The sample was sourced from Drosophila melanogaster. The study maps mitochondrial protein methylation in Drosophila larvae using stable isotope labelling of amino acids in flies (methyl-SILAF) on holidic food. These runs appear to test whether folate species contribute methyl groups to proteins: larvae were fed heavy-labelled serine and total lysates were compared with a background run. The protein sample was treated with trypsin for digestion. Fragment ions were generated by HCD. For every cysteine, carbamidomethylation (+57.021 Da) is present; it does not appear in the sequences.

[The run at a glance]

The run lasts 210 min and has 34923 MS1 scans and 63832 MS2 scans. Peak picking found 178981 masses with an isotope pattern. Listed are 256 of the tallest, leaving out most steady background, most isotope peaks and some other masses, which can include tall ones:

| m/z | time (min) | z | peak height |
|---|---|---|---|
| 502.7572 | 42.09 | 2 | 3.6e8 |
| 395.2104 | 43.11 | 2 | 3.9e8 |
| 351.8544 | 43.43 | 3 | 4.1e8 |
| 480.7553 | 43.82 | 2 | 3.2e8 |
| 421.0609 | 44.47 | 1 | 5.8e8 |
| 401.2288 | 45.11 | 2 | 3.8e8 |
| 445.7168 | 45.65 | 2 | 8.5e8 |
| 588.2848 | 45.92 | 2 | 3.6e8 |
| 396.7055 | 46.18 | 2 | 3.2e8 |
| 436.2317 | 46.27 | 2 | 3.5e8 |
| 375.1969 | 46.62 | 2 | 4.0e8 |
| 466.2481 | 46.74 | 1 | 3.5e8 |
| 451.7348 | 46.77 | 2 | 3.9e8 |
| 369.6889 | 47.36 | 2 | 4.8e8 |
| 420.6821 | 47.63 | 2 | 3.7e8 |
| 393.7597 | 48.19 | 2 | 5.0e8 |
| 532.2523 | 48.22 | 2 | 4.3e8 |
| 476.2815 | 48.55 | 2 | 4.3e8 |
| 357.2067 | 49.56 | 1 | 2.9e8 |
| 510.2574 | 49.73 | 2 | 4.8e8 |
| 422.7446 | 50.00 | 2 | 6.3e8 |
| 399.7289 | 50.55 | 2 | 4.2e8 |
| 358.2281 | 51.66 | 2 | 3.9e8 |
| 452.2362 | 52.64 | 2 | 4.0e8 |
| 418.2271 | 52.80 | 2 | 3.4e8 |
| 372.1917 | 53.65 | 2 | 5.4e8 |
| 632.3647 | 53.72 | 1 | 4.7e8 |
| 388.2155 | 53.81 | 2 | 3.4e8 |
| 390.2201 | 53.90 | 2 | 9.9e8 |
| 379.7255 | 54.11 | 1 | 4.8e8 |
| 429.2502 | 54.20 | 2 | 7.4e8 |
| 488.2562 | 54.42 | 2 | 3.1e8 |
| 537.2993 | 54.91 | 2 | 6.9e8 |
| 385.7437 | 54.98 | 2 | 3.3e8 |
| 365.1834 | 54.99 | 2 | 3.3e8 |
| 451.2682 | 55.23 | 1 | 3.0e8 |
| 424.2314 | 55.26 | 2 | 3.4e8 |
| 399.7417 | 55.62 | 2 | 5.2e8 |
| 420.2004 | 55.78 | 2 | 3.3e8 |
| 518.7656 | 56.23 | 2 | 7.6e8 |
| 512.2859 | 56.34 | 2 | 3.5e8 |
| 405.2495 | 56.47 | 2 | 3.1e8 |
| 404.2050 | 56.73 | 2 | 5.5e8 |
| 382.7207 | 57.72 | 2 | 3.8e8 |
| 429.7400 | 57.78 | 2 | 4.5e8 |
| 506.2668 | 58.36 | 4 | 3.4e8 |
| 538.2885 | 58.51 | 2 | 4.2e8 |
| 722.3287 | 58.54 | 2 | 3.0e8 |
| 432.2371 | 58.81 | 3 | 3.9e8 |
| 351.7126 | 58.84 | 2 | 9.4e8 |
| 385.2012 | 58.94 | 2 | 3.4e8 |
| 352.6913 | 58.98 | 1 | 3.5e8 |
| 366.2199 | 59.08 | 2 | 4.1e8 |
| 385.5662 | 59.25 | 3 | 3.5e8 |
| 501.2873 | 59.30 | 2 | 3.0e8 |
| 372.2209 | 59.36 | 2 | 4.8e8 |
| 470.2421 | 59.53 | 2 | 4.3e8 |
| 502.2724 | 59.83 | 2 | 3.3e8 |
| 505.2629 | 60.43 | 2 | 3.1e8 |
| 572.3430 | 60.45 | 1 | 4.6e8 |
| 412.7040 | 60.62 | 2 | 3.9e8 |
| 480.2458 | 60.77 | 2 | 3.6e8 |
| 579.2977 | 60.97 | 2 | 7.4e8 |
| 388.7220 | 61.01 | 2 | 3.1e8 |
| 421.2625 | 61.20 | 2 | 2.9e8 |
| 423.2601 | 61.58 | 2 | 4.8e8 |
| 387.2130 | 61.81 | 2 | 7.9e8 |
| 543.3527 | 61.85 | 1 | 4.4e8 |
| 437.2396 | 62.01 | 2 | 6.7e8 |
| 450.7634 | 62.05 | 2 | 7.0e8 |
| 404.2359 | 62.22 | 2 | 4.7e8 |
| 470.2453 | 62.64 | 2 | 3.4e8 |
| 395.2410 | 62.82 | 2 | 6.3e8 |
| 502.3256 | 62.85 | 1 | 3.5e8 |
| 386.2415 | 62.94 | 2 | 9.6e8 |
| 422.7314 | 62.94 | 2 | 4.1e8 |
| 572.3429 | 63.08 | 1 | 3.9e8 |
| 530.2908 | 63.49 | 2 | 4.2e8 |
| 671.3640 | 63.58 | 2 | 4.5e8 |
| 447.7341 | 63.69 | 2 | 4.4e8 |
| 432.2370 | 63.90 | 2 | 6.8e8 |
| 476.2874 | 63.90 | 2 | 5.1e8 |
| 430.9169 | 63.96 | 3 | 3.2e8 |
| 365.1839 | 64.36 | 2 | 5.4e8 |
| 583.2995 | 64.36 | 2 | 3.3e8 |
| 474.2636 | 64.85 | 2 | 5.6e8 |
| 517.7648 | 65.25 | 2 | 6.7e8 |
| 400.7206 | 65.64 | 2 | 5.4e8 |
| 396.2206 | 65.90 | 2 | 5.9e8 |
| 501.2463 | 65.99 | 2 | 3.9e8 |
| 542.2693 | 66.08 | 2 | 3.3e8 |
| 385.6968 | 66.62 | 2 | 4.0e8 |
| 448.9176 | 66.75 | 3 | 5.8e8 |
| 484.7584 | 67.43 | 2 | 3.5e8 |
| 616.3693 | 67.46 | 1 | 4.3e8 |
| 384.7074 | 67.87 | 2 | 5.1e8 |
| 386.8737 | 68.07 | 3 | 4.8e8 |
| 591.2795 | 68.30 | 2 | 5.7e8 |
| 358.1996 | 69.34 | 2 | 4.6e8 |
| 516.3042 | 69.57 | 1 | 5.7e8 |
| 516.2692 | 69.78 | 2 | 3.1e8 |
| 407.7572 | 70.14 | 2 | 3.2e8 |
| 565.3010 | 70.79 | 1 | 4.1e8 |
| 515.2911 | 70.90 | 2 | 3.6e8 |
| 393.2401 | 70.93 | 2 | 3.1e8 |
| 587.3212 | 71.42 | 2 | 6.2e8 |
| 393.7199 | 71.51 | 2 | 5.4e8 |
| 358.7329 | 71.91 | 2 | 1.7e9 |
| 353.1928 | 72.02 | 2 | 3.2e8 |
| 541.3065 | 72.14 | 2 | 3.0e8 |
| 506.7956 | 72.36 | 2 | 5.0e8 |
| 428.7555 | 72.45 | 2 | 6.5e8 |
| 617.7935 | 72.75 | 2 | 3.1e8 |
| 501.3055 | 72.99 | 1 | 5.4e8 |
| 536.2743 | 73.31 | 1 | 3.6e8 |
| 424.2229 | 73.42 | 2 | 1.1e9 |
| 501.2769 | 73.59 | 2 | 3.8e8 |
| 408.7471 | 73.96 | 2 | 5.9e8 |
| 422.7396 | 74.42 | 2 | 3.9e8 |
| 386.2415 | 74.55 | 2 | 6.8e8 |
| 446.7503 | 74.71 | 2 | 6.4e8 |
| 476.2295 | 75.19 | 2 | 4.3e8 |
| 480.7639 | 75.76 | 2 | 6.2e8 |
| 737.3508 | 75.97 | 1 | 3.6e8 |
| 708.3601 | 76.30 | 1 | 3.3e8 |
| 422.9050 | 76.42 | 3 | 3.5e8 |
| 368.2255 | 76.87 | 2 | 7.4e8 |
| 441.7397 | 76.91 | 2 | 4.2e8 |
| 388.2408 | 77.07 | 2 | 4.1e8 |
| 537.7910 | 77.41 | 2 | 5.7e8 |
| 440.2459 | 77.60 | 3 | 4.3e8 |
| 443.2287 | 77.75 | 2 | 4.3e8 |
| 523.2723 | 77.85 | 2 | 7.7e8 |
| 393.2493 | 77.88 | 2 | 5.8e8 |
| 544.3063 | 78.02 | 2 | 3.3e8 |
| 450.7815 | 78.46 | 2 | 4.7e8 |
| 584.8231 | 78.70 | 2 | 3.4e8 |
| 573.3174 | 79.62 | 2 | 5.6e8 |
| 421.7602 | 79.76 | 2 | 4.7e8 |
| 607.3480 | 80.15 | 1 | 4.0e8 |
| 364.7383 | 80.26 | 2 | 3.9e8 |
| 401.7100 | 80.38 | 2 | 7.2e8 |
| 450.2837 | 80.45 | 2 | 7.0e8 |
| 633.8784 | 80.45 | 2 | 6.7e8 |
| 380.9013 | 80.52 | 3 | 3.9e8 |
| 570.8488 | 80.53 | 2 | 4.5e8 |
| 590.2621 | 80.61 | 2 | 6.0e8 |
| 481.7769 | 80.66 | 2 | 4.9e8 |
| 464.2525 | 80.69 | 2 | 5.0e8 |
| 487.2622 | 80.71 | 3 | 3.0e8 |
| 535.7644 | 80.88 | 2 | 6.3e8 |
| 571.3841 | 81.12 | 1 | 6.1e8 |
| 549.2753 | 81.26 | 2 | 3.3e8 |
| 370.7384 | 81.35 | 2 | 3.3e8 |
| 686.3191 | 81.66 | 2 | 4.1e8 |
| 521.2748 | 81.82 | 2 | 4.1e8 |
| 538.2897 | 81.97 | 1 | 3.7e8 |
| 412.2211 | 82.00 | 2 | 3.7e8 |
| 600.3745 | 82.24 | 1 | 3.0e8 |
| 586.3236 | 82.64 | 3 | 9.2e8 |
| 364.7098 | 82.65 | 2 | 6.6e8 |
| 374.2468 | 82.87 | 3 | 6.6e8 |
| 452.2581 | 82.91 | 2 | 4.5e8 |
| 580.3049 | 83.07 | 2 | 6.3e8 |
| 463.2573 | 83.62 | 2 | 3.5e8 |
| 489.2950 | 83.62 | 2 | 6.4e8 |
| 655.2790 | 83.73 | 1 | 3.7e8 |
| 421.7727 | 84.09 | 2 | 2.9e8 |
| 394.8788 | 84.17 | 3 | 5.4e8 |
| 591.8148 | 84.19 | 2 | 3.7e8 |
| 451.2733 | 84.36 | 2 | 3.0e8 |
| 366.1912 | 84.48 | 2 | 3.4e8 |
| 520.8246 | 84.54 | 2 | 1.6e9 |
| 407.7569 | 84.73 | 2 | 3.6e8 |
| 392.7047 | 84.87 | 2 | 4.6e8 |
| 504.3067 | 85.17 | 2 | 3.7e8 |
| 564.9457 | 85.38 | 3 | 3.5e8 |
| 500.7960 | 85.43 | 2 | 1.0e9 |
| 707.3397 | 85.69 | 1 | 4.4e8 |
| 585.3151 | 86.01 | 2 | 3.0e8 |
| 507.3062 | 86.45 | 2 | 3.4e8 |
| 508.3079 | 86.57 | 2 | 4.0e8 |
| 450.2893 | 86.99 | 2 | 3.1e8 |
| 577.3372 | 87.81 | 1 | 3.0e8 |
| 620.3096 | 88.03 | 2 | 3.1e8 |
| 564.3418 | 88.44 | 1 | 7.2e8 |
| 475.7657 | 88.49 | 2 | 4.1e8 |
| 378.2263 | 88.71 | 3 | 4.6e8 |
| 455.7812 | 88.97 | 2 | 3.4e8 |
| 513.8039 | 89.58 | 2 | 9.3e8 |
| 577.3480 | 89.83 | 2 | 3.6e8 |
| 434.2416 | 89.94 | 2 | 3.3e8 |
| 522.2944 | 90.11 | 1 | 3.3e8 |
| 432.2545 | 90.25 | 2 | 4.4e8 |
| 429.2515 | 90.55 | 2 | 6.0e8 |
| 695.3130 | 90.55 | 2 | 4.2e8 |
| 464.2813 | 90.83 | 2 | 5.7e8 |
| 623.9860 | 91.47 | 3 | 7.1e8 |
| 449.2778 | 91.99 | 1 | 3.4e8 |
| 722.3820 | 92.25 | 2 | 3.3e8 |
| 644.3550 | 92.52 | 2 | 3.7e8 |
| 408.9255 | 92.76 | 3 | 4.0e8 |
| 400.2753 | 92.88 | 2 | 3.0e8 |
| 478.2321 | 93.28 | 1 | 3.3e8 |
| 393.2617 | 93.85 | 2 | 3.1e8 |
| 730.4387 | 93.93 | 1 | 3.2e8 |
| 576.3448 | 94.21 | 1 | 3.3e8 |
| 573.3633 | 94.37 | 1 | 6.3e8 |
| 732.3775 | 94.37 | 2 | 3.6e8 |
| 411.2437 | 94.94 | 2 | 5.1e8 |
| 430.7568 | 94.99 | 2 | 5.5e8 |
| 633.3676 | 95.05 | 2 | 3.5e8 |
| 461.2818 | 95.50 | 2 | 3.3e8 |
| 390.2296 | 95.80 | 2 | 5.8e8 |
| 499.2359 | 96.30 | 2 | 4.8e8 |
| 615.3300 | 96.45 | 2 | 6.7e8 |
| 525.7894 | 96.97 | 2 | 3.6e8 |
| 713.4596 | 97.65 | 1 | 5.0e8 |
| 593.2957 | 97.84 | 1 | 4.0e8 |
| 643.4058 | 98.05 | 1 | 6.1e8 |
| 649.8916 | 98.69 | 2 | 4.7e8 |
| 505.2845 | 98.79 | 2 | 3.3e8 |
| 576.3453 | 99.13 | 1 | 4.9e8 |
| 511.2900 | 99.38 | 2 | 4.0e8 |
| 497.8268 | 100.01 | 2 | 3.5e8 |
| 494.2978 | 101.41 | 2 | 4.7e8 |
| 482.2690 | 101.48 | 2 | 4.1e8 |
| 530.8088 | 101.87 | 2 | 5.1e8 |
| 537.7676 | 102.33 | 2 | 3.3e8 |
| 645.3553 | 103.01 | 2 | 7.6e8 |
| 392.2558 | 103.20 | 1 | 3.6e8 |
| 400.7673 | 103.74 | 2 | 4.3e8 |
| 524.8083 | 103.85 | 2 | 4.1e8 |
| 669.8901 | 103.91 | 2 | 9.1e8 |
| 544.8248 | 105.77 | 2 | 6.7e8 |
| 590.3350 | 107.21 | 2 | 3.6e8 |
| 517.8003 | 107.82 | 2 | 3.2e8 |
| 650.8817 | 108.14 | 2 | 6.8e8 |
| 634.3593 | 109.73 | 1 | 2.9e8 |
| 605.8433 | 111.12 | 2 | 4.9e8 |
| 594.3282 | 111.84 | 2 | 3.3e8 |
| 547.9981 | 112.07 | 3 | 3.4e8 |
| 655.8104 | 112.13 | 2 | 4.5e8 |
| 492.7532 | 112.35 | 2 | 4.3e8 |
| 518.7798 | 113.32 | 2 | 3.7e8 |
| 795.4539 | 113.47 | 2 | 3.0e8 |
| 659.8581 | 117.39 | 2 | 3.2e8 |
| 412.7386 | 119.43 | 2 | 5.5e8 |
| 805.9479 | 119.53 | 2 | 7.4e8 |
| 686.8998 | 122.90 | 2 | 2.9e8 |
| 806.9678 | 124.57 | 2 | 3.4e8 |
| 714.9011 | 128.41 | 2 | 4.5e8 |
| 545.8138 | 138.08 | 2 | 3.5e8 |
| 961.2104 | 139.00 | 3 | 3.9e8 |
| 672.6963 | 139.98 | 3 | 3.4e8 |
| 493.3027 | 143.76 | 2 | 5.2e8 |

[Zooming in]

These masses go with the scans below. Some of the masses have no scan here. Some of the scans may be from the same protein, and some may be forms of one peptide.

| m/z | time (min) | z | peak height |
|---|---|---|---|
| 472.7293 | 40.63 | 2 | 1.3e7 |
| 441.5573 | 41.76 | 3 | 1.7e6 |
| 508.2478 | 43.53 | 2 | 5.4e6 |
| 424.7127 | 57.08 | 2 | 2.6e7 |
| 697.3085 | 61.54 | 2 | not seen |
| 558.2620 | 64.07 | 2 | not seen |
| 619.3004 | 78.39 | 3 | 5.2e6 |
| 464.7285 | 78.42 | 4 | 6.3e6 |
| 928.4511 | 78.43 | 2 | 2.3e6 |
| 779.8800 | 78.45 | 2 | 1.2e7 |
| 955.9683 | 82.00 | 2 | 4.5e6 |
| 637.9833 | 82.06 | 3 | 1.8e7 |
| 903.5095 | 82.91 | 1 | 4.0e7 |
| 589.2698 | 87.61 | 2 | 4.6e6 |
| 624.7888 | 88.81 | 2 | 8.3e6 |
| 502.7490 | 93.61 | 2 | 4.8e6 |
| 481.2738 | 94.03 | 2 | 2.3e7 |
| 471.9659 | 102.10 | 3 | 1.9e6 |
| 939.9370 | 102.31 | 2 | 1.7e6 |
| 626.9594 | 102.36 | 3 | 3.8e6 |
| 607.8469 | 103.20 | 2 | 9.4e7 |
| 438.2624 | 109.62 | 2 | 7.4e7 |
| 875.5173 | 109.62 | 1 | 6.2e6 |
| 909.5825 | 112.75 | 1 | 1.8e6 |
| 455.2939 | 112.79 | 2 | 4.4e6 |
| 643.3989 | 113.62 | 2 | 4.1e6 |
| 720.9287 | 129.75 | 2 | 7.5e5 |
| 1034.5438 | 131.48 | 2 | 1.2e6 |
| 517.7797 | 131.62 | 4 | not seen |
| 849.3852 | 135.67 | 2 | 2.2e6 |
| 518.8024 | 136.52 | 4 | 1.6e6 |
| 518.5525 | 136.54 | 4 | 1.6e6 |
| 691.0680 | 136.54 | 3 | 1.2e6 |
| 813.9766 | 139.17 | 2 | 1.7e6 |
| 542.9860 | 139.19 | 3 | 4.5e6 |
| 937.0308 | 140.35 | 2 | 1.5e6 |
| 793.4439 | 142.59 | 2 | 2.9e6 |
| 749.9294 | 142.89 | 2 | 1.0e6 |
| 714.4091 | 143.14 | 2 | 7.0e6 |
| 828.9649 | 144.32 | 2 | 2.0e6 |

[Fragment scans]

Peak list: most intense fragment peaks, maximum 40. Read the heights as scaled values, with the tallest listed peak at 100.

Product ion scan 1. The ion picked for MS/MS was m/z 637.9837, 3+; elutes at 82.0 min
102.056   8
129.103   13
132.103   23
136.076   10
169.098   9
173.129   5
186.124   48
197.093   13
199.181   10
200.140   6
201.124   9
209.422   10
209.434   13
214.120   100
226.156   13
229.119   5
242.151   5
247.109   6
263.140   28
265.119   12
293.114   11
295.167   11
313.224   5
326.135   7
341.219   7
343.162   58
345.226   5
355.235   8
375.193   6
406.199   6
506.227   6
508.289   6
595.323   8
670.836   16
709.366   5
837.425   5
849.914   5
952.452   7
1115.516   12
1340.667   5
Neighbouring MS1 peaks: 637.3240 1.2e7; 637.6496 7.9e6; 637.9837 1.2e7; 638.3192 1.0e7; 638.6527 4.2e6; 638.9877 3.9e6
Fragment assignments:
102.056 imm. E
136.076 imm. Y
186.124 a(2)
197.093 b(2)-NH3
201.124 internal-ID-CO
214.120 b(2)
226.156 internal-PK
229.119 internal-ID
343.162 internal-NID
345.226 y(3)
508.289 y(4)
595.323 y(5)
670.836 y(11)²⁺
709.366 y(6)
837.425 y(7)
952.452 y(8)
1115.516 y(9)
1340.667 y(11)
Top candidate: VNIDEPKYDQNSYLGR at M+1 - 99%
Source protein: Sideroflexin-1-3 (Sfxn1-3, Q9VN13)

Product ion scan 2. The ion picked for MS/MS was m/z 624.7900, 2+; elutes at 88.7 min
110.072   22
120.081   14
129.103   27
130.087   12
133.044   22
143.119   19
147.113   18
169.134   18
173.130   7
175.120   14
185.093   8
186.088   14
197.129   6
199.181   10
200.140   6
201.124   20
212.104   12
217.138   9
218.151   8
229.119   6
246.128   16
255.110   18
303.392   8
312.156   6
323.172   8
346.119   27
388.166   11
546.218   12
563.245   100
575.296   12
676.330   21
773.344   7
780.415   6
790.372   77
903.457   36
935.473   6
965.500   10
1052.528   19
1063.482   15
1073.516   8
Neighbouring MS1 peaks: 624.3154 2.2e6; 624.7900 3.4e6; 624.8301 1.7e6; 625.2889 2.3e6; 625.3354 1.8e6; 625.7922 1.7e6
Fragment assignments:
133.044 imm. C(cam)
175.120 y(1)
186.088 b(2)
346.119 b(3)
388.166 internal-NCI
546.218 y(4)-NH3
563.245 y(4)
676.330 y(5)
773.344 y(6)-NH3
790.372 y(6)
903.457 y(7)
1063.482 y(8)
Top candidate: ANCINIPCMR - 99%
Source protein: Sideroflexin-1-3 (Sfxn1-3, Q9VN13)

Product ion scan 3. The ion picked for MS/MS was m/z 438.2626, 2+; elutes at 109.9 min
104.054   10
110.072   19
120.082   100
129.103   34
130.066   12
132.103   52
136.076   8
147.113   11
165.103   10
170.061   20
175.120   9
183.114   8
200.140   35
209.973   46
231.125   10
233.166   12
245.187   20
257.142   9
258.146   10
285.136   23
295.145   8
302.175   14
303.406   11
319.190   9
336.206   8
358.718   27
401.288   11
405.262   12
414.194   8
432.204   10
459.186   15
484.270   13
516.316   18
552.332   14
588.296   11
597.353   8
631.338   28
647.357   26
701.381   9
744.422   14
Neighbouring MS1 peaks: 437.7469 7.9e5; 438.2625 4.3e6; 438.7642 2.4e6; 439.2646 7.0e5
Fragment assignments:
110.072 imm. H
120.082 imm. F
132.103 y(1)
183.114 b(2)-NH3
200.140 b(2)
245.187 y(2)
257.142 internal-HF-CO
285.136 internal-HF
295.145 internal-FF
319.190 b(3)-H2O
432.204 internal-HFF
484.270 b(4)
631.338 b(5)
744.422 b(6)
Top candidate: AKHFFLL - 90%
Source protein: Sideroflexin-1-3 (Sfxn1-3, Q9VN13)

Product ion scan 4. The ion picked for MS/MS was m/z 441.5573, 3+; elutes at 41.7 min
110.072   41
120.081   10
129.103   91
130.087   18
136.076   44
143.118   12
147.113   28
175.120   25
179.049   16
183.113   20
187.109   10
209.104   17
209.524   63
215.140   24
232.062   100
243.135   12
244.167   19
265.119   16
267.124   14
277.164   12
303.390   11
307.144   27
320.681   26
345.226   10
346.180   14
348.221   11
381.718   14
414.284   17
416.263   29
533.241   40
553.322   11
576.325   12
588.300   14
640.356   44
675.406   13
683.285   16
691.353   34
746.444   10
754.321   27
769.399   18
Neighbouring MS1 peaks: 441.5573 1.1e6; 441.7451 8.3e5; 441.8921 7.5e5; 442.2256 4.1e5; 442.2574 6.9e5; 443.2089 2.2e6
Fragment assignments:
129.103 y(1)-H2O
130.087 y(1)-NH3
136.076 imm. Y
147.113 y(1)
267.124 y(4)²⁺
307.144 y(2)
346.180 b(6)²⁺
533.241 y(4)
576.325 b(5)
691.353 b(6)
Top candidate: YRAGKDVPECK - 99%
Source protein: Sideroflexin-1-3 (Sfxn1-3, Q9VN13)

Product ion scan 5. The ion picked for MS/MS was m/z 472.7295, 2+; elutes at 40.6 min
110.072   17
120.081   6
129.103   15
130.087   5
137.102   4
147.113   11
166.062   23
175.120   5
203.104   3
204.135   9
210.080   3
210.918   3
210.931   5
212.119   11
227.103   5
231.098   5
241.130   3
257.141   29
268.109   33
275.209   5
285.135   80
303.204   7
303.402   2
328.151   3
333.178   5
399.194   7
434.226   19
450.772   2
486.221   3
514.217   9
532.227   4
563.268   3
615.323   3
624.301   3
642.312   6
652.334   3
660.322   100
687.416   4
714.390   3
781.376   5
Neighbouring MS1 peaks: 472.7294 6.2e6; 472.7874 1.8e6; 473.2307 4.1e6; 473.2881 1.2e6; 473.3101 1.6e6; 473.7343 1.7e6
Fragment assignments:
110.072 imm. H
120.081 imm. F
129.103 y(1)-H2O
130.087 y(1)-NH3
147.113 y(1)
203.104 internal-ET-CO
227.103 internal-PE
231.098 internal-ET
257.141 a(2)
285.135 b(2)
328.151 internal-PET
333.178 y(3)
399.194 y(7)²⁺
434.226 y(4)
514.217 internal-PETGE
563.268 y(5)
642.312 y(6)-H2O
660.322 y(6)
Top candidate: FHPETGEK - 99%
Source protein: Sideroflexin-1-3 (Sfxn1-3, Q9VN13)

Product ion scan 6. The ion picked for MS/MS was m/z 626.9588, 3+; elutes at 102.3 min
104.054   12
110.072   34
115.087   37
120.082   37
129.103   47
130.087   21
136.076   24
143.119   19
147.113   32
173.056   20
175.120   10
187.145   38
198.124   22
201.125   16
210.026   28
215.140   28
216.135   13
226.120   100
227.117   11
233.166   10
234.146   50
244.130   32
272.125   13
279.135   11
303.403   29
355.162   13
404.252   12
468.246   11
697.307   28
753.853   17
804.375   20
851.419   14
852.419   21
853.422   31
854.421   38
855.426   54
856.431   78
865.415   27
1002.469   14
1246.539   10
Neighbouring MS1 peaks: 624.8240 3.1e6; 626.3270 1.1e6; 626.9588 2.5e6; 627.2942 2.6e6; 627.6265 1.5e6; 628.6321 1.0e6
Fragment assignments:
104.054 imm. M
110.072 imm. H
120.082 imm. F
129.103 y(1)-H2O
130.087 y(1)-NH3
147.113 y(1)
173.056 b(2)
216.135 y(2)-H2O
234.146 y(2)
244.130 a(3)
272.125 b(3)
355.162 b(4)-H2O
404.252 y(4)
468.246 b(5)-H2O
697.307 y(12)²⁺
753.853 y(13)²⁺
804.375 y(14)²⁺
865.415 y(8)
1002.469 y(9)
1246.539 y(11)
Top candidate: N[Deamidated]GVTLFDEHSNEMGISK - 98%
Source protein: Sideroflexin-1-3 (Sfxn1-3, Q9VN13)

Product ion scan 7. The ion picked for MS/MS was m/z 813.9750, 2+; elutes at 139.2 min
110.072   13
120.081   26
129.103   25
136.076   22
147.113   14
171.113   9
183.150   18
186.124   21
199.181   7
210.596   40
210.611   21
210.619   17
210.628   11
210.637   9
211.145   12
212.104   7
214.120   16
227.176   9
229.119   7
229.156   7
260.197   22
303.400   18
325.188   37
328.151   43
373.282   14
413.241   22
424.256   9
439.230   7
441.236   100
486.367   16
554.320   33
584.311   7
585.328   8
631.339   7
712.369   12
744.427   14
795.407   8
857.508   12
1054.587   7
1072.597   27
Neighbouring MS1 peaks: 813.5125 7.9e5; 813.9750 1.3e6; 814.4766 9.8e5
Fragment assignments:
110.072 imm. H
120.081 imm. F
585.328 b(10)²⁺
631.339 b(5)
744.427 b(6)
857.508 b(7)
1054.587 b(9)-H2O
1072.597 b(9)
Top candidate: AKHFFLLTNPLNVL - 85%
Source protein: Sideroflexin-1-3 (Sfxn1-3, Q9VN13)

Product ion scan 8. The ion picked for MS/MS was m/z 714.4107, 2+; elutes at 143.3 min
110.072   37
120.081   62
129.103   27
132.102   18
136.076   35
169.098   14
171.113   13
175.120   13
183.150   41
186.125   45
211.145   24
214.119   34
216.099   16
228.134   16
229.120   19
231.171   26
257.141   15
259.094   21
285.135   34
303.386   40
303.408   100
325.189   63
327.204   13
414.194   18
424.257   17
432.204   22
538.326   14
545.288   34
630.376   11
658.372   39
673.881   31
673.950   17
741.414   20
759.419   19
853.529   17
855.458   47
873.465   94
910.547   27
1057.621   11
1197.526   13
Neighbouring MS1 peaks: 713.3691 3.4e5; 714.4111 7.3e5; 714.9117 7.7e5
Compared with scan 7, the neutral mass is about 199.13 Da lighter. Moved by the same mass: that scan's b(5) to 432.204 (b(3) here), b(6) to 545.288 (b(4) here), b(7) to 658.372 (b(5) here), b(9) to 873.465 (b(7) here).
Fragment assignments:
110.072 imm. H
120.081 imm. F
132.102 y(1)
183.150 internal-PL-CO
186.125 internal-NV-CO
211.145 internal-PL
214.119 internal-NV
216.099 internal-TN
228.134 internal-LN
231.171 y(2)
257.141 a(2)
285.135 b(2)
325.189 internal-NPL
327.204 y(3)-H2O
414.194 b(3)-H2O
424.257 internal-PLNV
432.204 b(3)
538.326 y(5)-NH3
545.288 b(4)
630.376 a(5)
658.372 b(5)
741.414 b(6)-H2O
759.419 b(6)
855.458 b(7)-H2O
873.465 b(7)
Top candidate: HFFLLTNPLNVL - 99%
Source protein: Sideroflexin-1-3 (Sfxn1-3, Q9VN13)

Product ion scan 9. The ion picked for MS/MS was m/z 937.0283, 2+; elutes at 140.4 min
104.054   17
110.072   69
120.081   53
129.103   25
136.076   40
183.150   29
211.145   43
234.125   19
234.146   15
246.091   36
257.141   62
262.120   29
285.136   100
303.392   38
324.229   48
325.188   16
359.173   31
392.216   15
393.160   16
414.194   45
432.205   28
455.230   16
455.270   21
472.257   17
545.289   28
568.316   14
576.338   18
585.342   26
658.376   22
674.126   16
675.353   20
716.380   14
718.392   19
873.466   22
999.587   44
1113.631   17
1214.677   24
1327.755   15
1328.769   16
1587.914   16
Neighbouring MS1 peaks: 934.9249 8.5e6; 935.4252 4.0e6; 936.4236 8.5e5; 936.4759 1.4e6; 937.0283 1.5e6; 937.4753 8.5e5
Fragment assignments:
110.072 imm. H
120.081 imm. F
129.103 y(1)-H2O
183.150 internal-PL-CO
211.145 internal-PL
234.146 y(2)
257.141 a(2)
285.136 b(2)
325.188 internal-NPL
392.216 y(4)
414.194 b(3)-H2O
432.205 b(3)
545.289 b(4)
576.338 y(6)
658.376 b(5)
873.466 b(7)
999.587 y(10)
1113.631 y(11)
1214.677 y(12)
1327.755 y(13)
1328.769 y(13)+i
1587.914 y(15)
Top candidate: HFFLLTNPLNVLASASK at M+1 - 99%
Source protein: Sideroflexin-1-3 (Sfxn1-3, Q9VN13)

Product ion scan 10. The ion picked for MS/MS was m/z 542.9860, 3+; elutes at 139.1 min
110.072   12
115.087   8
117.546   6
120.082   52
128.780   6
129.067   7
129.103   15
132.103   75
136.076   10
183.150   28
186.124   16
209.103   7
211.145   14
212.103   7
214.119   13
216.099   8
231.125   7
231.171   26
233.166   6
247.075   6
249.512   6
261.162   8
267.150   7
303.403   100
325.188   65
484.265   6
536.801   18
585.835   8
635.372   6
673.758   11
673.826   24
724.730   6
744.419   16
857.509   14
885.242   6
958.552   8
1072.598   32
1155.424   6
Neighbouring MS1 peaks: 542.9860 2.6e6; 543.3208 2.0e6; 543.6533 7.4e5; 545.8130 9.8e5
The same neutral mass as scan 7, at another charge and at about the same time. Shared peaks include scan 7's b(6), b(7) and b(9).
Fragment assignments:
110.072 imm. H
120.082 imm. F
132.103 y(1)
231.171 y(2)
325.188 internal-NPL
484.265 b(4)
536.801 b(9)²⁺
744.419 b(6)
857.509 b(7)
958.552 b(8)
1072.598 b(9)
Top candidate: AKHFFLLTNPLNVL - 99%
Source protein: Sideroflexin-1-3 (Sfxn1-3, Q9VN13)

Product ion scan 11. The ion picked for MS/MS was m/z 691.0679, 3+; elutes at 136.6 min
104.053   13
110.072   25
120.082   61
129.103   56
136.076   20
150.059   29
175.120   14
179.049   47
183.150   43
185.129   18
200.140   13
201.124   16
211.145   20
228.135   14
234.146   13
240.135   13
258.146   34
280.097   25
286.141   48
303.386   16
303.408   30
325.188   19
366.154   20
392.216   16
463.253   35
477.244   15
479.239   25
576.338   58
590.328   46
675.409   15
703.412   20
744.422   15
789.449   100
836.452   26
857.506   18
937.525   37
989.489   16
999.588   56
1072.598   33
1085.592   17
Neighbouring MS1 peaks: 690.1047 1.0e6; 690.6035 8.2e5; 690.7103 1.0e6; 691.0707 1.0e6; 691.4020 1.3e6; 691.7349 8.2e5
Relative to scan 10, the neutral mass is about 444.25 Da heavier. The peaks in common include scan 10's b(6), b(7) and b(9). Moved by the same mass: scan 10's y(1) to 576.338 (y(6) here), y(2) to 675.409 (y(7) here).
Fragment assignments:
110.072 imm. H
120.082 imm. F
129.103 y(1)-H2O
200.140 b(2)
234.146 y(2)
325.188 internal-NPL
392.216 y(4)
463.253 y(5)
576.338 y(6)
675.409 y(7)
744.422 b(6)
789.449 y(8)
857.506 b(7)
999.588 y(10)
1072.598 b(9)
Top candidate: AKHFFLLTNPLNVLASASK - 99%
Source protein: Sideroflexin-1-3 (Sfxn1-3, Q9VN13)

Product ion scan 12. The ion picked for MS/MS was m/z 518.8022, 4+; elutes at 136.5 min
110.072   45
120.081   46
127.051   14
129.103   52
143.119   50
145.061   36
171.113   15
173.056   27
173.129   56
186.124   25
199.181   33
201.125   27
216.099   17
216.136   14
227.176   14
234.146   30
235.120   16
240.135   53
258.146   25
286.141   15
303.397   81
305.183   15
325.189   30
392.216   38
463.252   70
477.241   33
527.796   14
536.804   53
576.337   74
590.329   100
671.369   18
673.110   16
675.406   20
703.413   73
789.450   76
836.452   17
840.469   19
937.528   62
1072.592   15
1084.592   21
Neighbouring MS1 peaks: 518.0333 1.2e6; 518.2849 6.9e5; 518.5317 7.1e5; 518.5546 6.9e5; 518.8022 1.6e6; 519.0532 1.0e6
Fragment assignments:
110.072 imm. H
120.081 imm. F
129.103 y(1)-H2O
216.136 y(2)-H2O
234.146 y(2)
305.183 y(3)
325.189 internal-NPL
392.216 y(4)
463.252 y(5)
527.796 b(9)-H2O²⁺
536.804 b(9)²⁺
576.337 y(6)
675.406 y(7)
789.450 y(8)
1072.592 b(9)
Top candidate: AKHFFLLTNPLNVLASASK at M+1 - 90%
Source protein: Sideroflexin-1-3 (Sfxn1-3, Q9VN13)

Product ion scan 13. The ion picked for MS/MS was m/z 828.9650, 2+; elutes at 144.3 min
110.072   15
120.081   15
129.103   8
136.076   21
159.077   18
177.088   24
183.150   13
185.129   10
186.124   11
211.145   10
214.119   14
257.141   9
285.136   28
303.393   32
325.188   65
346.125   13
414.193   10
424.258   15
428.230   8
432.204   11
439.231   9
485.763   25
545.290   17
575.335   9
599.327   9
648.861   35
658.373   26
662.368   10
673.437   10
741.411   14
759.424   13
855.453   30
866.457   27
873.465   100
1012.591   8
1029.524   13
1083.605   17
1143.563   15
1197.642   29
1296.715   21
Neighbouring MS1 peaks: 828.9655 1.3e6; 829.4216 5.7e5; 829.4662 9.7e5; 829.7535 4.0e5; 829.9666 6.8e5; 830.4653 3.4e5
Against scan 8, this peptide measures about 229.11 Da heavier. Recurring here: that scan's b(2), b(3), b(4), b(5), b(6) and b(7).
Fragment assignments:
110.072 imm. H
120.081 imm. F
159.077 y(2)-H2O
177.088 y(2)
183.150 internal-PL-CO
185.129 internal-LA
186.124 internal-NV-CO
211.145 internal-PL
214.119 internal-NV
257.141 a(2)
285.136 b(2)
325.188 internal-NPL
414.193 b(3)-H2O
424.258 internal-PLNV
428.230 b(7)-H2O²⁺
432.204 b(3)
439.231 internal-NPLN
485.763 b(8)²⁺
545.290 b(4)
599.327 b(10)²⁺
648.861 b(11)²⁺
658.373 b(5)
741.411 b(6)-H2O
759.424 b(6)
855.453 b(7)-H2O
873.465 b(7)
1083.605 b(9)
1197.642 b(10)
1296.715 b(11)
Top candidate: HFFLLTNPLNVLASA - 99%
Source protein: Sideroflexin-1-3 (Sfxn1-3, Q9VN13)

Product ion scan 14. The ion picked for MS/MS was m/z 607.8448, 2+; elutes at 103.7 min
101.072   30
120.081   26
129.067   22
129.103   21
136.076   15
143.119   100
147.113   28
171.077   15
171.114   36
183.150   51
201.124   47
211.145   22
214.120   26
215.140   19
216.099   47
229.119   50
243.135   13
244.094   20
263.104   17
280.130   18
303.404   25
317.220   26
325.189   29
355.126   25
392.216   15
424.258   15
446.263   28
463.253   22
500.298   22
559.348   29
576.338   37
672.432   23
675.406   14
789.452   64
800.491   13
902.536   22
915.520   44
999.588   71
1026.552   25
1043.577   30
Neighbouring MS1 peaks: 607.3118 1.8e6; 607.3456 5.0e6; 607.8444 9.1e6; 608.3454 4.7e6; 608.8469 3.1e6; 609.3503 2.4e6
Compared with scan 11, this peptide measures about 856.51 Da lighter. The peaks in common include that scan's y(4), y(5), y(6), y(7), y(8) and y(10).
Fragment assignments:
129.103 y(1)-H2O
147.113 y(1)
216.099 b(2)
325.189 internal-NPL
392.216 y(4)
424.258 internal-PLNV
463.253 y(5)
500.298 y(10)²⁺
576.338 y(6)
675.406 y(7)
789.452 y(8)
902.536 y(9)
999.588 y(10)
Top candidate: TNPLNVLASASK - 99%
Source protein: Sideroflexin-1-3 (Sfxn1-3, Q9VN13)

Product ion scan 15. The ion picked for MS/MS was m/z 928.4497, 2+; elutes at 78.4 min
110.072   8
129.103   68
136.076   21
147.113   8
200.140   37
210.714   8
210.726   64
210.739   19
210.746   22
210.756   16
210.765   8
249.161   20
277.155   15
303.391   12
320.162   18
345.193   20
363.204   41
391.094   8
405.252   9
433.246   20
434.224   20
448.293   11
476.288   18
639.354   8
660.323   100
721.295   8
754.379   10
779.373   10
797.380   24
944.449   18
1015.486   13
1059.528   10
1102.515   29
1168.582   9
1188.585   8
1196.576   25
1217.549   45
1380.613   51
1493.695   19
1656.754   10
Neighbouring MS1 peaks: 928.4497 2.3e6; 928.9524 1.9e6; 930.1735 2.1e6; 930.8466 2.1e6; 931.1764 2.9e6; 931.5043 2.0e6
Against scan 5, the neutral mass is about 911.44 Da heavier. Recurring here: that scan's y(1), y(4) and y(6). Shifted by that mass: that scan's b(2) to 1196.576 (b(10) here).
Fragment assignments:
110.072 imm. H
129.103 y(1)-H2O
136.076 imm. Y
147.113 y(1)
200.140 b(2)
249.161 internal-YL-CO
277.155 internal-YL
345.193 b(3)-H2O
363.204 b(3)
405.252 internal-KYL
434.224 y(4)
448.293 a(4)
476.288 b(4)
639.354 b(5)
660.323 y(6)
754.379 b(6)
779.373 y(7)-H2O
797.380 y(7)
944.449 y(8)
1015.486 y(9)
1102.515 y(10)
1168.582 a(10)
1196.576 b(10)
1217.549 y(11)
1380.613 y(12)
1493.695 y(13)
1656.754 y(14)
Top candidate: AKYLYDSAFHPETGEK - 99%
Source protein: Sideroflexin-1-3 (Sfxn1-3, Q9VN13)

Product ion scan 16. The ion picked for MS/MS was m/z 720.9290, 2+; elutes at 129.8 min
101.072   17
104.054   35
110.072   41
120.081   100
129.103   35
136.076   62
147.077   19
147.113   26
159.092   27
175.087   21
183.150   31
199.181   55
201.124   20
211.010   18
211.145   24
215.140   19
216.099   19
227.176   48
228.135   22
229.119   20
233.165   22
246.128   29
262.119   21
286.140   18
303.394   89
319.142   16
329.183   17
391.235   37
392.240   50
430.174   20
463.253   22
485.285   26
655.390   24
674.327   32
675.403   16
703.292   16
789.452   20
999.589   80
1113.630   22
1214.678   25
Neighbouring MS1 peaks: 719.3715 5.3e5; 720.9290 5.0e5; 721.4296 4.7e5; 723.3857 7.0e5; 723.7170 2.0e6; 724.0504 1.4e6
Relative to scan 14, the neutral mass is about 226.17 Da heavier. Shared peaks include that scan's y(1), y(5), y(7), y(8) and y(10).
Fragment assignments:
129.103 y(1)-H2O
147.113 y(1)
199.181 a(2)
227.176 b(2)
329.183 internal-LTN
463.253 y(5)
675.403 y(7)
789.452 y(8)
999.589 y(10)
1113.630 y(11)
1214.678 y(12)
Top candidate: LLTNPLNVLASASK - 99%
Source protein: Sideroflexin-1-3 (Sfxn1-3, Q9VN13)

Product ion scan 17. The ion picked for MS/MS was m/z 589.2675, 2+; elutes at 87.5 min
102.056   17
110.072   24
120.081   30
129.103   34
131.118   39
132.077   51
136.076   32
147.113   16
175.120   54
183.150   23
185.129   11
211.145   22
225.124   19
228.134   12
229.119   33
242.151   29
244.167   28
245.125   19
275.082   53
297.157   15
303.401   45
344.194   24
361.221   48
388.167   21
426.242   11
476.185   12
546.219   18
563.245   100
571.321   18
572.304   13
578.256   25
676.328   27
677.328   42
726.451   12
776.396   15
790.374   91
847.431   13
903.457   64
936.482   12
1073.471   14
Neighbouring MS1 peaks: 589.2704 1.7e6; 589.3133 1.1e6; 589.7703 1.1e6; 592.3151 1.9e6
Relative to scan 2, this peptide measures about 71.04 Da lighter. Recurring here: that scan's y(1), y(4), y(5), y(6) and y(7). Moved by the same mass: that scan's b(3) to 275.082 (b(2) here).
Fragment assignments:
175.120 y(1)
275.082 b(2)
388.167 b(3)
546.219 y(4)-NH3
563.245 y(4)
676.328 y(5)
790.374 y(6)
903.457 y(7)
Top candidate: NCINIPCMR - 99%
Source protein: Sideroflexin-1-3 (Sfxn1-3, Q9VN13)

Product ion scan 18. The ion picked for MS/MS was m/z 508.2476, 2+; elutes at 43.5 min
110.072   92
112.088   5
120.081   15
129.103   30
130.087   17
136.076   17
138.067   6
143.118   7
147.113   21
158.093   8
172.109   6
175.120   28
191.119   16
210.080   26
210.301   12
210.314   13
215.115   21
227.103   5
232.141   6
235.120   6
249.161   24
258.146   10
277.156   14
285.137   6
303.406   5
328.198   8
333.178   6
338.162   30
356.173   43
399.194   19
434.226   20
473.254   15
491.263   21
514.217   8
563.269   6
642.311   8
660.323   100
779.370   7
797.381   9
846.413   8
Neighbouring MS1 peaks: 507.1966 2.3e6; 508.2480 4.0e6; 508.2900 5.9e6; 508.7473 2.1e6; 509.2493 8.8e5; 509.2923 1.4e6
Against scan 5, the neutral mass is about 71.04 Da heavier. Shared peaks include that scan's y(1), y(3), y(4), y(5), y(6) and y(7)²⁺. Shifted by that mass: that scan's b(2) to 356.173 (b(3) here).
Fragment assignments:
110.072 imm. H
120.081 imm. F
129.103 y(1)-H2O
130.087 y(1)-NH3
147.113 y(1)
191.119 a(2)
227.103 internal-PE
235.120 internal-HP
258.146 y(2)-H2O
285.137 internal-FH
333.178 y(3)
338.162 b(3)-H2O
356.173 b(3)
399.194 y(7)²⁺
434.226 y(4)
514.217 internal-PETGE
563.269 y(5)
642.311 y(6)-H2O
660.323 y(6)
779.370 y(7)-H2O
797.381 y(7)
Top candidate: AFHPETGEK - 99%
Source protein: Sideroflexin-1-3 (Sfxn1-3, Q9VN13)

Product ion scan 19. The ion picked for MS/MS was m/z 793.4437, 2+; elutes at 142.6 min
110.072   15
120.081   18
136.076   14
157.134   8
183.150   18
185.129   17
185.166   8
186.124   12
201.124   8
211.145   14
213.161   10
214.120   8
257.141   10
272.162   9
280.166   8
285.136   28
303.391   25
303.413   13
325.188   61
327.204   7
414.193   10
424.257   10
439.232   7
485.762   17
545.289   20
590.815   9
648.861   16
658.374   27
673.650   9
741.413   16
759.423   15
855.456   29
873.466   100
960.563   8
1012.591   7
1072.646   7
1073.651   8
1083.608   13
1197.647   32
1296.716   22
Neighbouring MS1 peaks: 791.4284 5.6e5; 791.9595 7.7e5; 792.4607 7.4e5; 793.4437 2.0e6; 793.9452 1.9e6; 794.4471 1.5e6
Compared with scan 13, the neutral mass is about 71.04 Da lighter. Shared peaks include scan 13's b(5), b(6), b(7), b(8)²⁺, b(9), b(10), b(11) and b(11)²⁺.
Fragment assignments:
110.072 imm. H
120.081 imm. F
157.134 internal-LA-CO
183.150 internal-PL-CO
185.129 internal-LA
185.166 internal-VL-CO
186.124 internal-NV-CO
211.145 internal-PL
213.161 internal-VL
214.120 internal-NV
257.141 a(2)
272.162 y(3)-H2O
285.136 b(2)
325.188 internal-NPL
327.204 internal-LNV
414.193 b(3)-H2O
424.257 internal-PLNV
439.232 internal-NPLN
485.762 b(8)²⁺
545.289 b(4)
590.815 b(10)-NH3²⁺
648.861 b(11)²⁺
658.374 b(5)
741.413 b(6)-H2O
759.423 b(6)
855.456 b(7)-H2O
873.466 b(7)
1083.608 b(9)
1197.647 b(10)
1296.716 b(11)
Top candidate: HFFLLTNPLNVLAS - 99%
Source protein: Sideroflexin-1-3 (Sfxn1-3, Q9VN13)

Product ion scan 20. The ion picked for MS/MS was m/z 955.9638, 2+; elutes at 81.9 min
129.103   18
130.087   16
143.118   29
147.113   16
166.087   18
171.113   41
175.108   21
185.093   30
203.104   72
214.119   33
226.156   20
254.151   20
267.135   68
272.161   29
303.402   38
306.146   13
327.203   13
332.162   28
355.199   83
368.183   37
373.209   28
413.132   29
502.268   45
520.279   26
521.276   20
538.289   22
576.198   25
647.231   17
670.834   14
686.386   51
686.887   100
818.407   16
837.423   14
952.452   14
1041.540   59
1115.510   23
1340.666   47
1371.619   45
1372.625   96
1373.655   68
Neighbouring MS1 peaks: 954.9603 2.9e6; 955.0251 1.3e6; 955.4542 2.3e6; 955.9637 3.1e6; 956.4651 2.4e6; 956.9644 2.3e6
Fragment assignments:
214.119 b(2)
327.203 b(3)
670.834 y(11)²⁺
837.423 y(7)
952.452 y(8)
1115.510 y(9)
1340.666 y(11)
Top candidate: VNIDEPKYDQNSYLGR - 90%
Source protein: Sideroflexin-1-3 (Sfxn1-3, Q9VN13)

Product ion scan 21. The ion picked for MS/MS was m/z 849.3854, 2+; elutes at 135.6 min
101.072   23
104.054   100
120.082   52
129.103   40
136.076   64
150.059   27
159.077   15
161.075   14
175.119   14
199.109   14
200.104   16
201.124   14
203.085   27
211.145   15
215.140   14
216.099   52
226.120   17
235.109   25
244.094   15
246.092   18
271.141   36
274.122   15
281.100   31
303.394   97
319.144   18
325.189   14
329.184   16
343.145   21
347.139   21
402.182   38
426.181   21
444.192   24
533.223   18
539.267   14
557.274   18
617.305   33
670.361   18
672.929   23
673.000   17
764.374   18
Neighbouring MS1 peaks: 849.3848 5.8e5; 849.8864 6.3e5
Fragment assignments:
101.072 imm. Q
104.054 imm. M
150.059 y(1)
203.085 b(2)
216.099 internal-TGG
246.092 internal-GGM
271.141 internal-AAQ
274.122 b(3)
281.100 y(2)
329.184 internal-NTI
343.145 internal-PMN
347.139 internal-MNT
402.182 b(4)
444.192 internal-PMNT
533.223 b(5)
557.274 internal-PMNTI
670.361 internal-PMNTII
Top candidate: MAAQMPMNTIITGGMM - 85%
Source protein: Sideroflexin-1-3 (Sfxn1-3, Q9VN13)

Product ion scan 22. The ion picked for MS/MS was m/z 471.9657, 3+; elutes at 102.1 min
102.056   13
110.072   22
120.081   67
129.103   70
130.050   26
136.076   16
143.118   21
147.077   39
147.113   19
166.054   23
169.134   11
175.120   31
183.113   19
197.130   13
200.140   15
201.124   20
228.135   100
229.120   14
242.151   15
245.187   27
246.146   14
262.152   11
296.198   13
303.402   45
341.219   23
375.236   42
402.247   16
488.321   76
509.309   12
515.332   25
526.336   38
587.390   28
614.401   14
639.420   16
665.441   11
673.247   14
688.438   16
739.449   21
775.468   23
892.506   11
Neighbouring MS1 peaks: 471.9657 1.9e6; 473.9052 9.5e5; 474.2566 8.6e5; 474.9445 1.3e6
Fragment assignments:
175.120 y(1)
183.113 b(2)-NH3
200.140 b(2)
242.151 internal-AAV
262.152 y(2)
341.219 internal-AAVV
375.236 y(3)
488.321 y(4)
509.309 b(6)-NH3
526.336 b(6)
587.390 y(5)
639.420 b(7)
688.438 y(6)
775.468 y(7)
Top candidate: KAAVVGISTVILSR - 99%
Source protein: Sideroflexin-1-3 (Sfxn1-3, Q9VN13)

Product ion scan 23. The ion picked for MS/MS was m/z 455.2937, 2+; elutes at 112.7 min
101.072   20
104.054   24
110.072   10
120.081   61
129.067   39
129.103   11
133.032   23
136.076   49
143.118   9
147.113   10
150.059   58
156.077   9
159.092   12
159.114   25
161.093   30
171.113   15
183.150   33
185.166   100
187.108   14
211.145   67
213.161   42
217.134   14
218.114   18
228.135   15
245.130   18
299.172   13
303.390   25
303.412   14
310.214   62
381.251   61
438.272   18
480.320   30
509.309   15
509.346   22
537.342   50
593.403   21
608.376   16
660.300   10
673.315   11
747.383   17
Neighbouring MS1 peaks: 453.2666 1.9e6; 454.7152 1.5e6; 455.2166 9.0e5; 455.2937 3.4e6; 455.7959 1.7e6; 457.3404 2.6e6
Fragment assignments:
161.093 y(2)
185.166 a(2)
213.161 b(2)
218.114 y(3)
228.135 internal-AVG
299.172 y(4)-H2O
310.214 b(3)
381.251 internal-PLVA
480.320 internal-PLVAV
537.342 internal-PLVAVG
593.403 b(6)
Top candidate: LVPLVAVGAA - 99%
Source protein: Sideroflexin-1-3 (Sfxn1-3, Q9VN13)

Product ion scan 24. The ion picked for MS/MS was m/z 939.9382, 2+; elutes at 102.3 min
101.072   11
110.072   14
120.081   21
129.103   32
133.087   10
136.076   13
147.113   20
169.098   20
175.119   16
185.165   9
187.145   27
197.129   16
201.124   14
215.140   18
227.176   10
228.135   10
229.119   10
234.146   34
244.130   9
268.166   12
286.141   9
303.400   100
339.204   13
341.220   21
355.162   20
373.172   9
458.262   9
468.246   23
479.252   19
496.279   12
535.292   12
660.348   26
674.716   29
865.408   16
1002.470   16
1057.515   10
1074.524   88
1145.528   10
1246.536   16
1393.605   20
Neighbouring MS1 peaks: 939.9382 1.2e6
The same neutral mass as scan 6, at another charge and at about the same time. Shared peaks include scan 6's y(1), y(2), y(8), y(9) and y(11).
Fragment assignments:
110.072 imm. H
120.081 imm. F
129.103 y(1)-H2O
147.113 y(1)
234.146 y(2)
244.130 a(3)
355.162 b(4)-H2O
373.172 b(4)
468.246 b(5)-H2O
535.292 y(5)
865.408 y(8)
1002.470 y(9)
1246.536 y(11)
1393.605 y(12)
Top candidate: N[Deamidated]GVTLFDEHSNEMGISK - 95%
Source protein: Sideroflexin-1-3 (Sfxn1-3, Q9VN13)

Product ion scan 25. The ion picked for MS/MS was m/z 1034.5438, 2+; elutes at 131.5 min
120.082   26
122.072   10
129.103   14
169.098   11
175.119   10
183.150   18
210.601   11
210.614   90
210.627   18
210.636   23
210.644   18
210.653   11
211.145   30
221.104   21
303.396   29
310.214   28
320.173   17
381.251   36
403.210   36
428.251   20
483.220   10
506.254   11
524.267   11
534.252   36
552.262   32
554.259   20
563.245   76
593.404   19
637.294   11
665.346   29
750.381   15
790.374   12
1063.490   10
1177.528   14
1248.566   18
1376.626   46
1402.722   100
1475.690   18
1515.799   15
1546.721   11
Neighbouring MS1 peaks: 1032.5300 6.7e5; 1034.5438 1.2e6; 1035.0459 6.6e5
Against scan 2, the neutral mass is about 819.51 Da heavier. The peaks in common include that scan's y(1), y(4), y(6) and y(8).
Fragment assignments:
175.119 y(1)
310.214 b(3)
381.251 internal-PLVA
563.245 y(4)
593.404 b(6)
790.374 y(6)
1063.490 y(8)
1177.528 y(9)
1248.566 y(10)
1376.626 y(12)
1475.690 y(13)
1546.721 y(14)
Top candidate: LVPLVAVGAANCINIPCMR - 90%
Source protein: Sideroflexin-1-3 (Sfxn1-3, Q9VN13)

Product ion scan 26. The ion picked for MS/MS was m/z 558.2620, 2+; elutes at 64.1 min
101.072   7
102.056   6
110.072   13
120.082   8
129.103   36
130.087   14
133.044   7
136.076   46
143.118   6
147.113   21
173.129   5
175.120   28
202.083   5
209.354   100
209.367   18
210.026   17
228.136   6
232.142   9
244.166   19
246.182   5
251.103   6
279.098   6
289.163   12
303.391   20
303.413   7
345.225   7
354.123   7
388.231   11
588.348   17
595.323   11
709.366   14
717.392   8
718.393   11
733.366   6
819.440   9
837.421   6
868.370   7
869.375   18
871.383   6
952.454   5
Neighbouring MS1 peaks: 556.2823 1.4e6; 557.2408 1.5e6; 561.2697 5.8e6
Fragment assignments:
101.072 imm. Q
136.076 imm. Y
175.120 y(1)
232.142 y(2)
251.103 a(2)
279.098 b(2)
289.163 y(5)-H2O²⁺
345.225 y(3)
595.323 y(5)
709.366 y(6)
837.421 y(7)
952.454 y(8)
Top candidate: YDQNSYLGR - 99%
Source protein: Sideroflexin-1-3 (Sfxn1-3, Q9VN13)

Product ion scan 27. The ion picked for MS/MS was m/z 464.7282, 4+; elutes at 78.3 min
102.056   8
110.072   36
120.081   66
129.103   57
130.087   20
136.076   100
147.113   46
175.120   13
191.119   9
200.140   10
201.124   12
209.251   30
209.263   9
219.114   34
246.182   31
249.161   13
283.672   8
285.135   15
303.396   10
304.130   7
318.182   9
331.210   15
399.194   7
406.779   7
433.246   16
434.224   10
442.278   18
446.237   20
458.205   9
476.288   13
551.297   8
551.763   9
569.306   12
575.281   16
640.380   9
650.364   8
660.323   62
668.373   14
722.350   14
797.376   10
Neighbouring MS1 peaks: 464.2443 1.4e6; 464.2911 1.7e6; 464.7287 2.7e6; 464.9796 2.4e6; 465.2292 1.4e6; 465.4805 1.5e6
Same neutral mass as scan 15, in a different charge state and at about the same time. Recurring here: that scan's b(2), b(4), y(1), y(4), y(6) and y(7).
Fragment assignments:
102.056 imm. E
110.072 imm. H
120.081 imm. F
129.103 y(1)-H2O
130.087 y(1)-NH3
136.076 imm. Y
147.113 y(1)
191.119 internal-AF-CO
200.140 b(2)
219.114 internal-AF
285.135 internal-FH
399.194 y(7)²⁺
434.224 y(4)
476.288 b(4)
551.763 y(10)²⁺
660.323 y(6)
797.376 y(7)
Top candidate: AKYLYDSAFHPETGEK - 90%
Source protein: Sideroflexin-1-3 (Sfxn1-3, Q9VN13)

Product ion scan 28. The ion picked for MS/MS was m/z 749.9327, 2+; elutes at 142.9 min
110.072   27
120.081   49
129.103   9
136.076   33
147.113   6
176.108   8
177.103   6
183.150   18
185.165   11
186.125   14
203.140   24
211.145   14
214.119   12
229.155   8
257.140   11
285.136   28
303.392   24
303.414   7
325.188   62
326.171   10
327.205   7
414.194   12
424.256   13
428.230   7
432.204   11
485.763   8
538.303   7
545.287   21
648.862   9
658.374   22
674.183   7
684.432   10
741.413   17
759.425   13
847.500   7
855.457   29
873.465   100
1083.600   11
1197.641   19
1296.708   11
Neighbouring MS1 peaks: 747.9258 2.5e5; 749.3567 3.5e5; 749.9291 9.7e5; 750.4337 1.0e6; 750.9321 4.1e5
Compared with scan 8, the neutral mass is about 71.04 Da heavier. Recurring here: scan 8's b(2), b(3), b(4), b(5), b(6) and b(7). Moved by the same mass: scan 8's y(1) to 203.140 (y(2) here).
Fragment assignments:
110.072 imm. H
120.081 imm. F
183.150 internal-PL-CO
186.125 internal-NV-CO
203.140 y(2)
211.145 internal-PL
214.119 internal-NV
257.140 a(2)
285.136 b(2)
325.188 internal-NPL
327.205 internal-LNV
414.194 b(3)-H2O
424.256 internal-PLNV
428.230 b(7)-H2O²⁺
432.204 b(3)
485.763 b(8)²⁺
545.287 b(4)
648.862 b(11)²⁺
658.374 b(5)
741.413 parent-NH3²⁺
759.425 b(6)
855.457 b(7)-H2O
873.465 b(7)
1083.600 b(9)
1197.641 b(10)
1296.708 b(11)
Top candidate: HFFLLTNPLNVLA - 90%
Source protein: Sideroflexin-1-3 (Sfxn1-3, Q9VN13)

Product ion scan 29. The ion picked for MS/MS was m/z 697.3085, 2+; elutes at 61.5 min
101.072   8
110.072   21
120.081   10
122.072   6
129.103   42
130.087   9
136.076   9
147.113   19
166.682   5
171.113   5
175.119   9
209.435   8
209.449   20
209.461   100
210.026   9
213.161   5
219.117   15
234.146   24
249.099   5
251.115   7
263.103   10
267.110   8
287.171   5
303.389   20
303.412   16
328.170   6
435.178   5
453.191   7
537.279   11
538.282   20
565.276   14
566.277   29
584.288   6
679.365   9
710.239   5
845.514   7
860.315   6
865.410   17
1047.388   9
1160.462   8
Against scan 6, the neutral mass is about 485.25 Da lighter. Recurring here: that scan's y(1), y(2) and y(8).
Fragment assignments:
110.072 imm. H
120.081 imm. F
129.103 y(1)-H2O
130.087 y(1)-NH3
147.113 y(1)
234.146 y(2)
263.103 b(2)
865.410 y(8)
1047.388 b(9)
1160.462 b(10)
Top candidate: FDEHSNEMGISK - 90%
Source protein: Sideroflexin-1-3 (Sfxn1-3, Q9VN13)

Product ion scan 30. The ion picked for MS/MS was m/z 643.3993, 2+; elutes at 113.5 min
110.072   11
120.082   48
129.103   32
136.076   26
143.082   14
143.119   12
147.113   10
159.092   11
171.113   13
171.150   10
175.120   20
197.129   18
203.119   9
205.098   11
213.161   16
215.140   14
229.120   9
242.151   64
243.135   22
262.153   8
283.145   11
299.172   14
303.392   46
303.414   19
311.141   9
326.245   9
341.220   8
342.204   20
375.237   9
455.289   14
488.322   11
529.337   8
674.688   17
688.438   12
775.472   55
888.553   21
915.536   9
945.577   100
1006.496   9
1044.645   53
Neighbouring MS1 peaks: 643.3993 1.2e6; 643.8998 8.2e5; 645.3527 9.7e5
Compared with scan 22, the neutral mass is about 128.09 Da lighter. The peaks in common include scan 22's y(1), y(2), y(3), y(4), y(6) and y(7).
Fragment assignments:
143.082 b(2)
143.119 internal-AV-CO
171.113 internal-AV
175.120 y(1)
213.161 internal-VI
242.151 b(3)
262.153 y(2)
326.245 internal-VIL
341.220 b(4)
375.237 y(3)
488.322 y(4)
688.438 y(6)
775.472 y(7)
888.553 y(8)
945.577 y(9)
1044.645 y(10)
Top candidate: AAVVGISTVILSR - 99%
Source protein: Sideroflexin-1-3 (Sfxn1-3, Q9VN13)

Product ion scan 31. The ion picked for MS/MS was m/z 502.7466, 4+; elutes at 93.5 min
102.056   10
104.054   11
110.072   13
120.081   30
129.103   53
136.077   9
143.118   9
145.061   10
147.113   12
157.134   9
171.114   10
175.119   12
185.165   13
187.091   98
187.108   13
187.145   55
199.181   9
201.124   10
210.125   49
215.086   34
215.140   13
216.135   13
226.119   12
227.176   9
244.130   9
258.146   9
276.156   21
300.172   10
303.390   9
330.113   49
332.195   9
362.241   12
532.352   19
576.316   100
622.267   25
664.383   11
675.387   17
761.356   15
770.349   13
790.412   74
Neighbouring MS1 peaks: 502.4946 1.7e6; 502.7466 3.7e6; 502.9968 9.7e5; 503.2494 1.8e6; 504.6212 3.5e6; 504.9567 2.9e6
Fragment assignments:
102.056 imm. E
104.054 imm. M
110.072 imm. H
120.081 imm. F
129.103 y(1)-H2O
145.061 a(2)
147.113 y(1)
244.130 a(3)
332.195 y(6)²⁺
362.241 y(3)
532.352 y(5)
761.356 y(13)²⁺
Top candidate: N[Deamidated]GVTLFDEHSNEMGISKK at M+1 - 75%
Source protein: Sideroflexin-1-3 (Sfxn1-3, Q9VN13), if the peptide is right

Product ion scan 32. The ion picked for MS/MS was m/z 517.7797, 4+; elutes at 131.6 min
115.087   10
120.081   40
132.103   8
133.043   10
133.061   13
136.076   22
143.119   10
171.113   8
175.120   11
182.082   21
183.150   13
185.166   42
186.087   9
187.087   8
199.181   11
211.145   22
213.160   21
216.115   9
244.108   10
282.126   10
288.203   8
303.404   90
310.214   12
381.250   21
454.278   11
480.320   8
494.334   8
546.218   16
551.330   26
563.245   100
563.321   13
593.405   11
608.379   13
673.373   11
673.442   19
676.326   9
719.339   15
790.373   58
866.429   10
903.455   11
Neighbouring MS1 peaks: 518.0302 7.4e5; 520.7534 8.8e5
The same neutral mass as scan 25, in a different charge state and at about the same time. Shared peaks include that scan's b(3), b(6), y(1), y(4) and y(6).
Fragment assignments:
133.043 imm. C(cam)
175.120 y(1)
185.166 a(2)
213.160 b(2)
282.126 y(4)²⁺
310.214 b(3)
381.250 internal-PLVA
480.320 internal-PLVAV
546.218 y(4)-NH3
563.245 y(4)
593.405 b(6)
676.326 y(5)
790.373 y(6)
903.455 y(7)
Top candidate: LVPLVAVGAANCINIPCMR - 90%
Source protein: Sideroflexin-1-3 (Sfxn1-3, Q9VN13)

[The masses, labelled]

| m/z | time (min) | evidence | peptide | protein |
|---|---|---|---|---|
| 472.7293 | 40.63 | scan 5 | FHPETGEK | Sfxn1-3 |
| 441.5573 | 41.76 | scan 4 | YRAGKDVPECK | Sfxn1-3 |
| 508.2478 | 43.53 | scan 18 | AFHPETGEK | Sfxn1-3 |
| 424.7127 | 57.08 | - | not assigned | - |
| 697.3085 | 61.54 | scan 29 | FDEHSNEMGISK | Sfxn1-3 |
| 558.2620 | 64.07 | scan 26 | YDQNSYLGR | Sfxn1-3 |
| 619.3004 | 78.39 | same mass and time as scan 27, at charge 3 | AKYLYDSAFHPETGEK | Sfxn1-3 |
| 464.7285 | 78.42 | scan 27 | AKYLYDSAFHPETGEK | Sfxn1-3 |
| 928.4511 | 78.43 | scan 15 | AKYLYDSAFHPETGEK | Sfxn1-3 |
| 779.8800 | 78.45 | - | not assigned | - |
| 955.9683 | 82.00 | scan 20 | VNIDEPKYDQNSYLGR | Sfxn1-3 |
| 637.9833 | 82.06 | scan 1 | VNIDEPKYDQNSYLGR at M+1 | Sfxn1-3 |
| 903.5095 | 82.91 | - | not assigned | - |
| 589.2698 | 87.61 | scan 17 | NCINIPCMR | Sfxn1-3 |
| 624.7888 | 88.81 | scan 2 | ANCINIPCMR | Sfxn1-3 |
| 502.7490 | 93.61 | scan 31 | N[Deamidated]GVTLFDEHSNEMGISKK at M+1 (uncertain) | Sfxn1-3, if the peptide is right |
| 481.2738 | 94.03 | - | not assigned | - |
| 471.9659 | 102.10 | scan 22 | KAAVVGISTVILSR | Sfxn1-3 |
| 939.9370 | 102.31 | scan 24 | N[Deamidated]GVTLFDEHSNEMGISK | Sfxn1-3 |
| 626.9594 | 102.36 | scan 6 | N[Deamidated]GVTLFDEHSNEMGISK | Sfxn1-3 |
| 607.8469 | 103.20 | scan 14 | TNPLNVLASASK | Sfxn1-3 |
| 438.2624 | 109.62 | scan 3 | AKHFFLL | Sfxn1-3 |
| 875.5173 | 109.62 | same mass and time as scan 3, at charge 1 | AKHFFLL | Sfxn1-3 |
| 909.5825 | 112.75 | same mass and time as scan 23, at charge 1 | LVPLVAVGAA | Sfxn1-3 |
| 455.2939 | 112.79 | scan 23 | LVPLVAVGAA | Sfxn1-3 |
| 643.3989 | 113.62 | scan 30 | AAVVGISTVILSR | Sfxn1-3 |
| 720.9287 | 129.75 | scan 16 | LLTNPLNVLASASK | Sfxn1-3 |
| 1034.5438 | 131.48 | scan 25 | LVPLVAVGAANCINIPCMR | Sfxn1-3 |
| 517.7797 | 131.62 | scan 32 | LVPLVAVGAANCINIPCMR | Sfxn1-3 |
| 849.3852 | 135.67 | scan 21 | MAAQMPMNTIITGGMM | Sfxn1-3 |
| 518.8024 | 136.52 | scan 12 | AKHFFLLTNPLNVLASASK at M+1 | Sfxn1-3 |
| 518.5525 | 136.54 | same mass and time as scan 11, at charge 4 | AKHFFLLTNPLNVLASASK | Sfxn1-3 |
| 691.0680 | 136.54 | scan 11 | AKHFFLLTNPLNVLASASK | Sfxn1-3 |
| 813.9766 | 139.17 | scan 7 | AKHFFLLTNPLNVL | Sfxn1-3 |
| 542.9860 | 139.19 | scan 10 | AKHFFLLTNPLNVL | Sfxn1-3 |
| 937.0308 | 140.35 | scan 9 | HFFLLTNPLNVLASASK at M+1 | Sfxn1-3 |
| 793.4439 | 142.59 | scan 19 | HFFLLTNPLNVLAS | Sfxn1-3 |
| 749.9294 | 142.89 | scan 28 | HFFLLTNPLNVLA | Sfxn1-3 |
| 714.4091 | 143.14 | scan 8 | HFFLLTNPLNVL | Sfxn1-3 |
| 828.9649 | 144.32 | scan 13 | HFFLLTNPLNVLASA | Sfxn1-3 |

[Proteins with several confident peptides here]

- Scans 1, 2, 3, 4, 5, 6, 7, 8, 9, 10, 11, 12, 13, 14, 15, 16, 17, 18, 19, 20, 21, 22, 23, 24, 25, 26, 27, 28, 29, 30 and 32: 25 peptides of Sideroflexin-1-3 (Sfxn1-3, Q9VN13). These scans cover residues 7-41, 52-62, 70-85, 92-107, 178-196 and 202-232 of its 321 residues. Scan 31 may belong here too.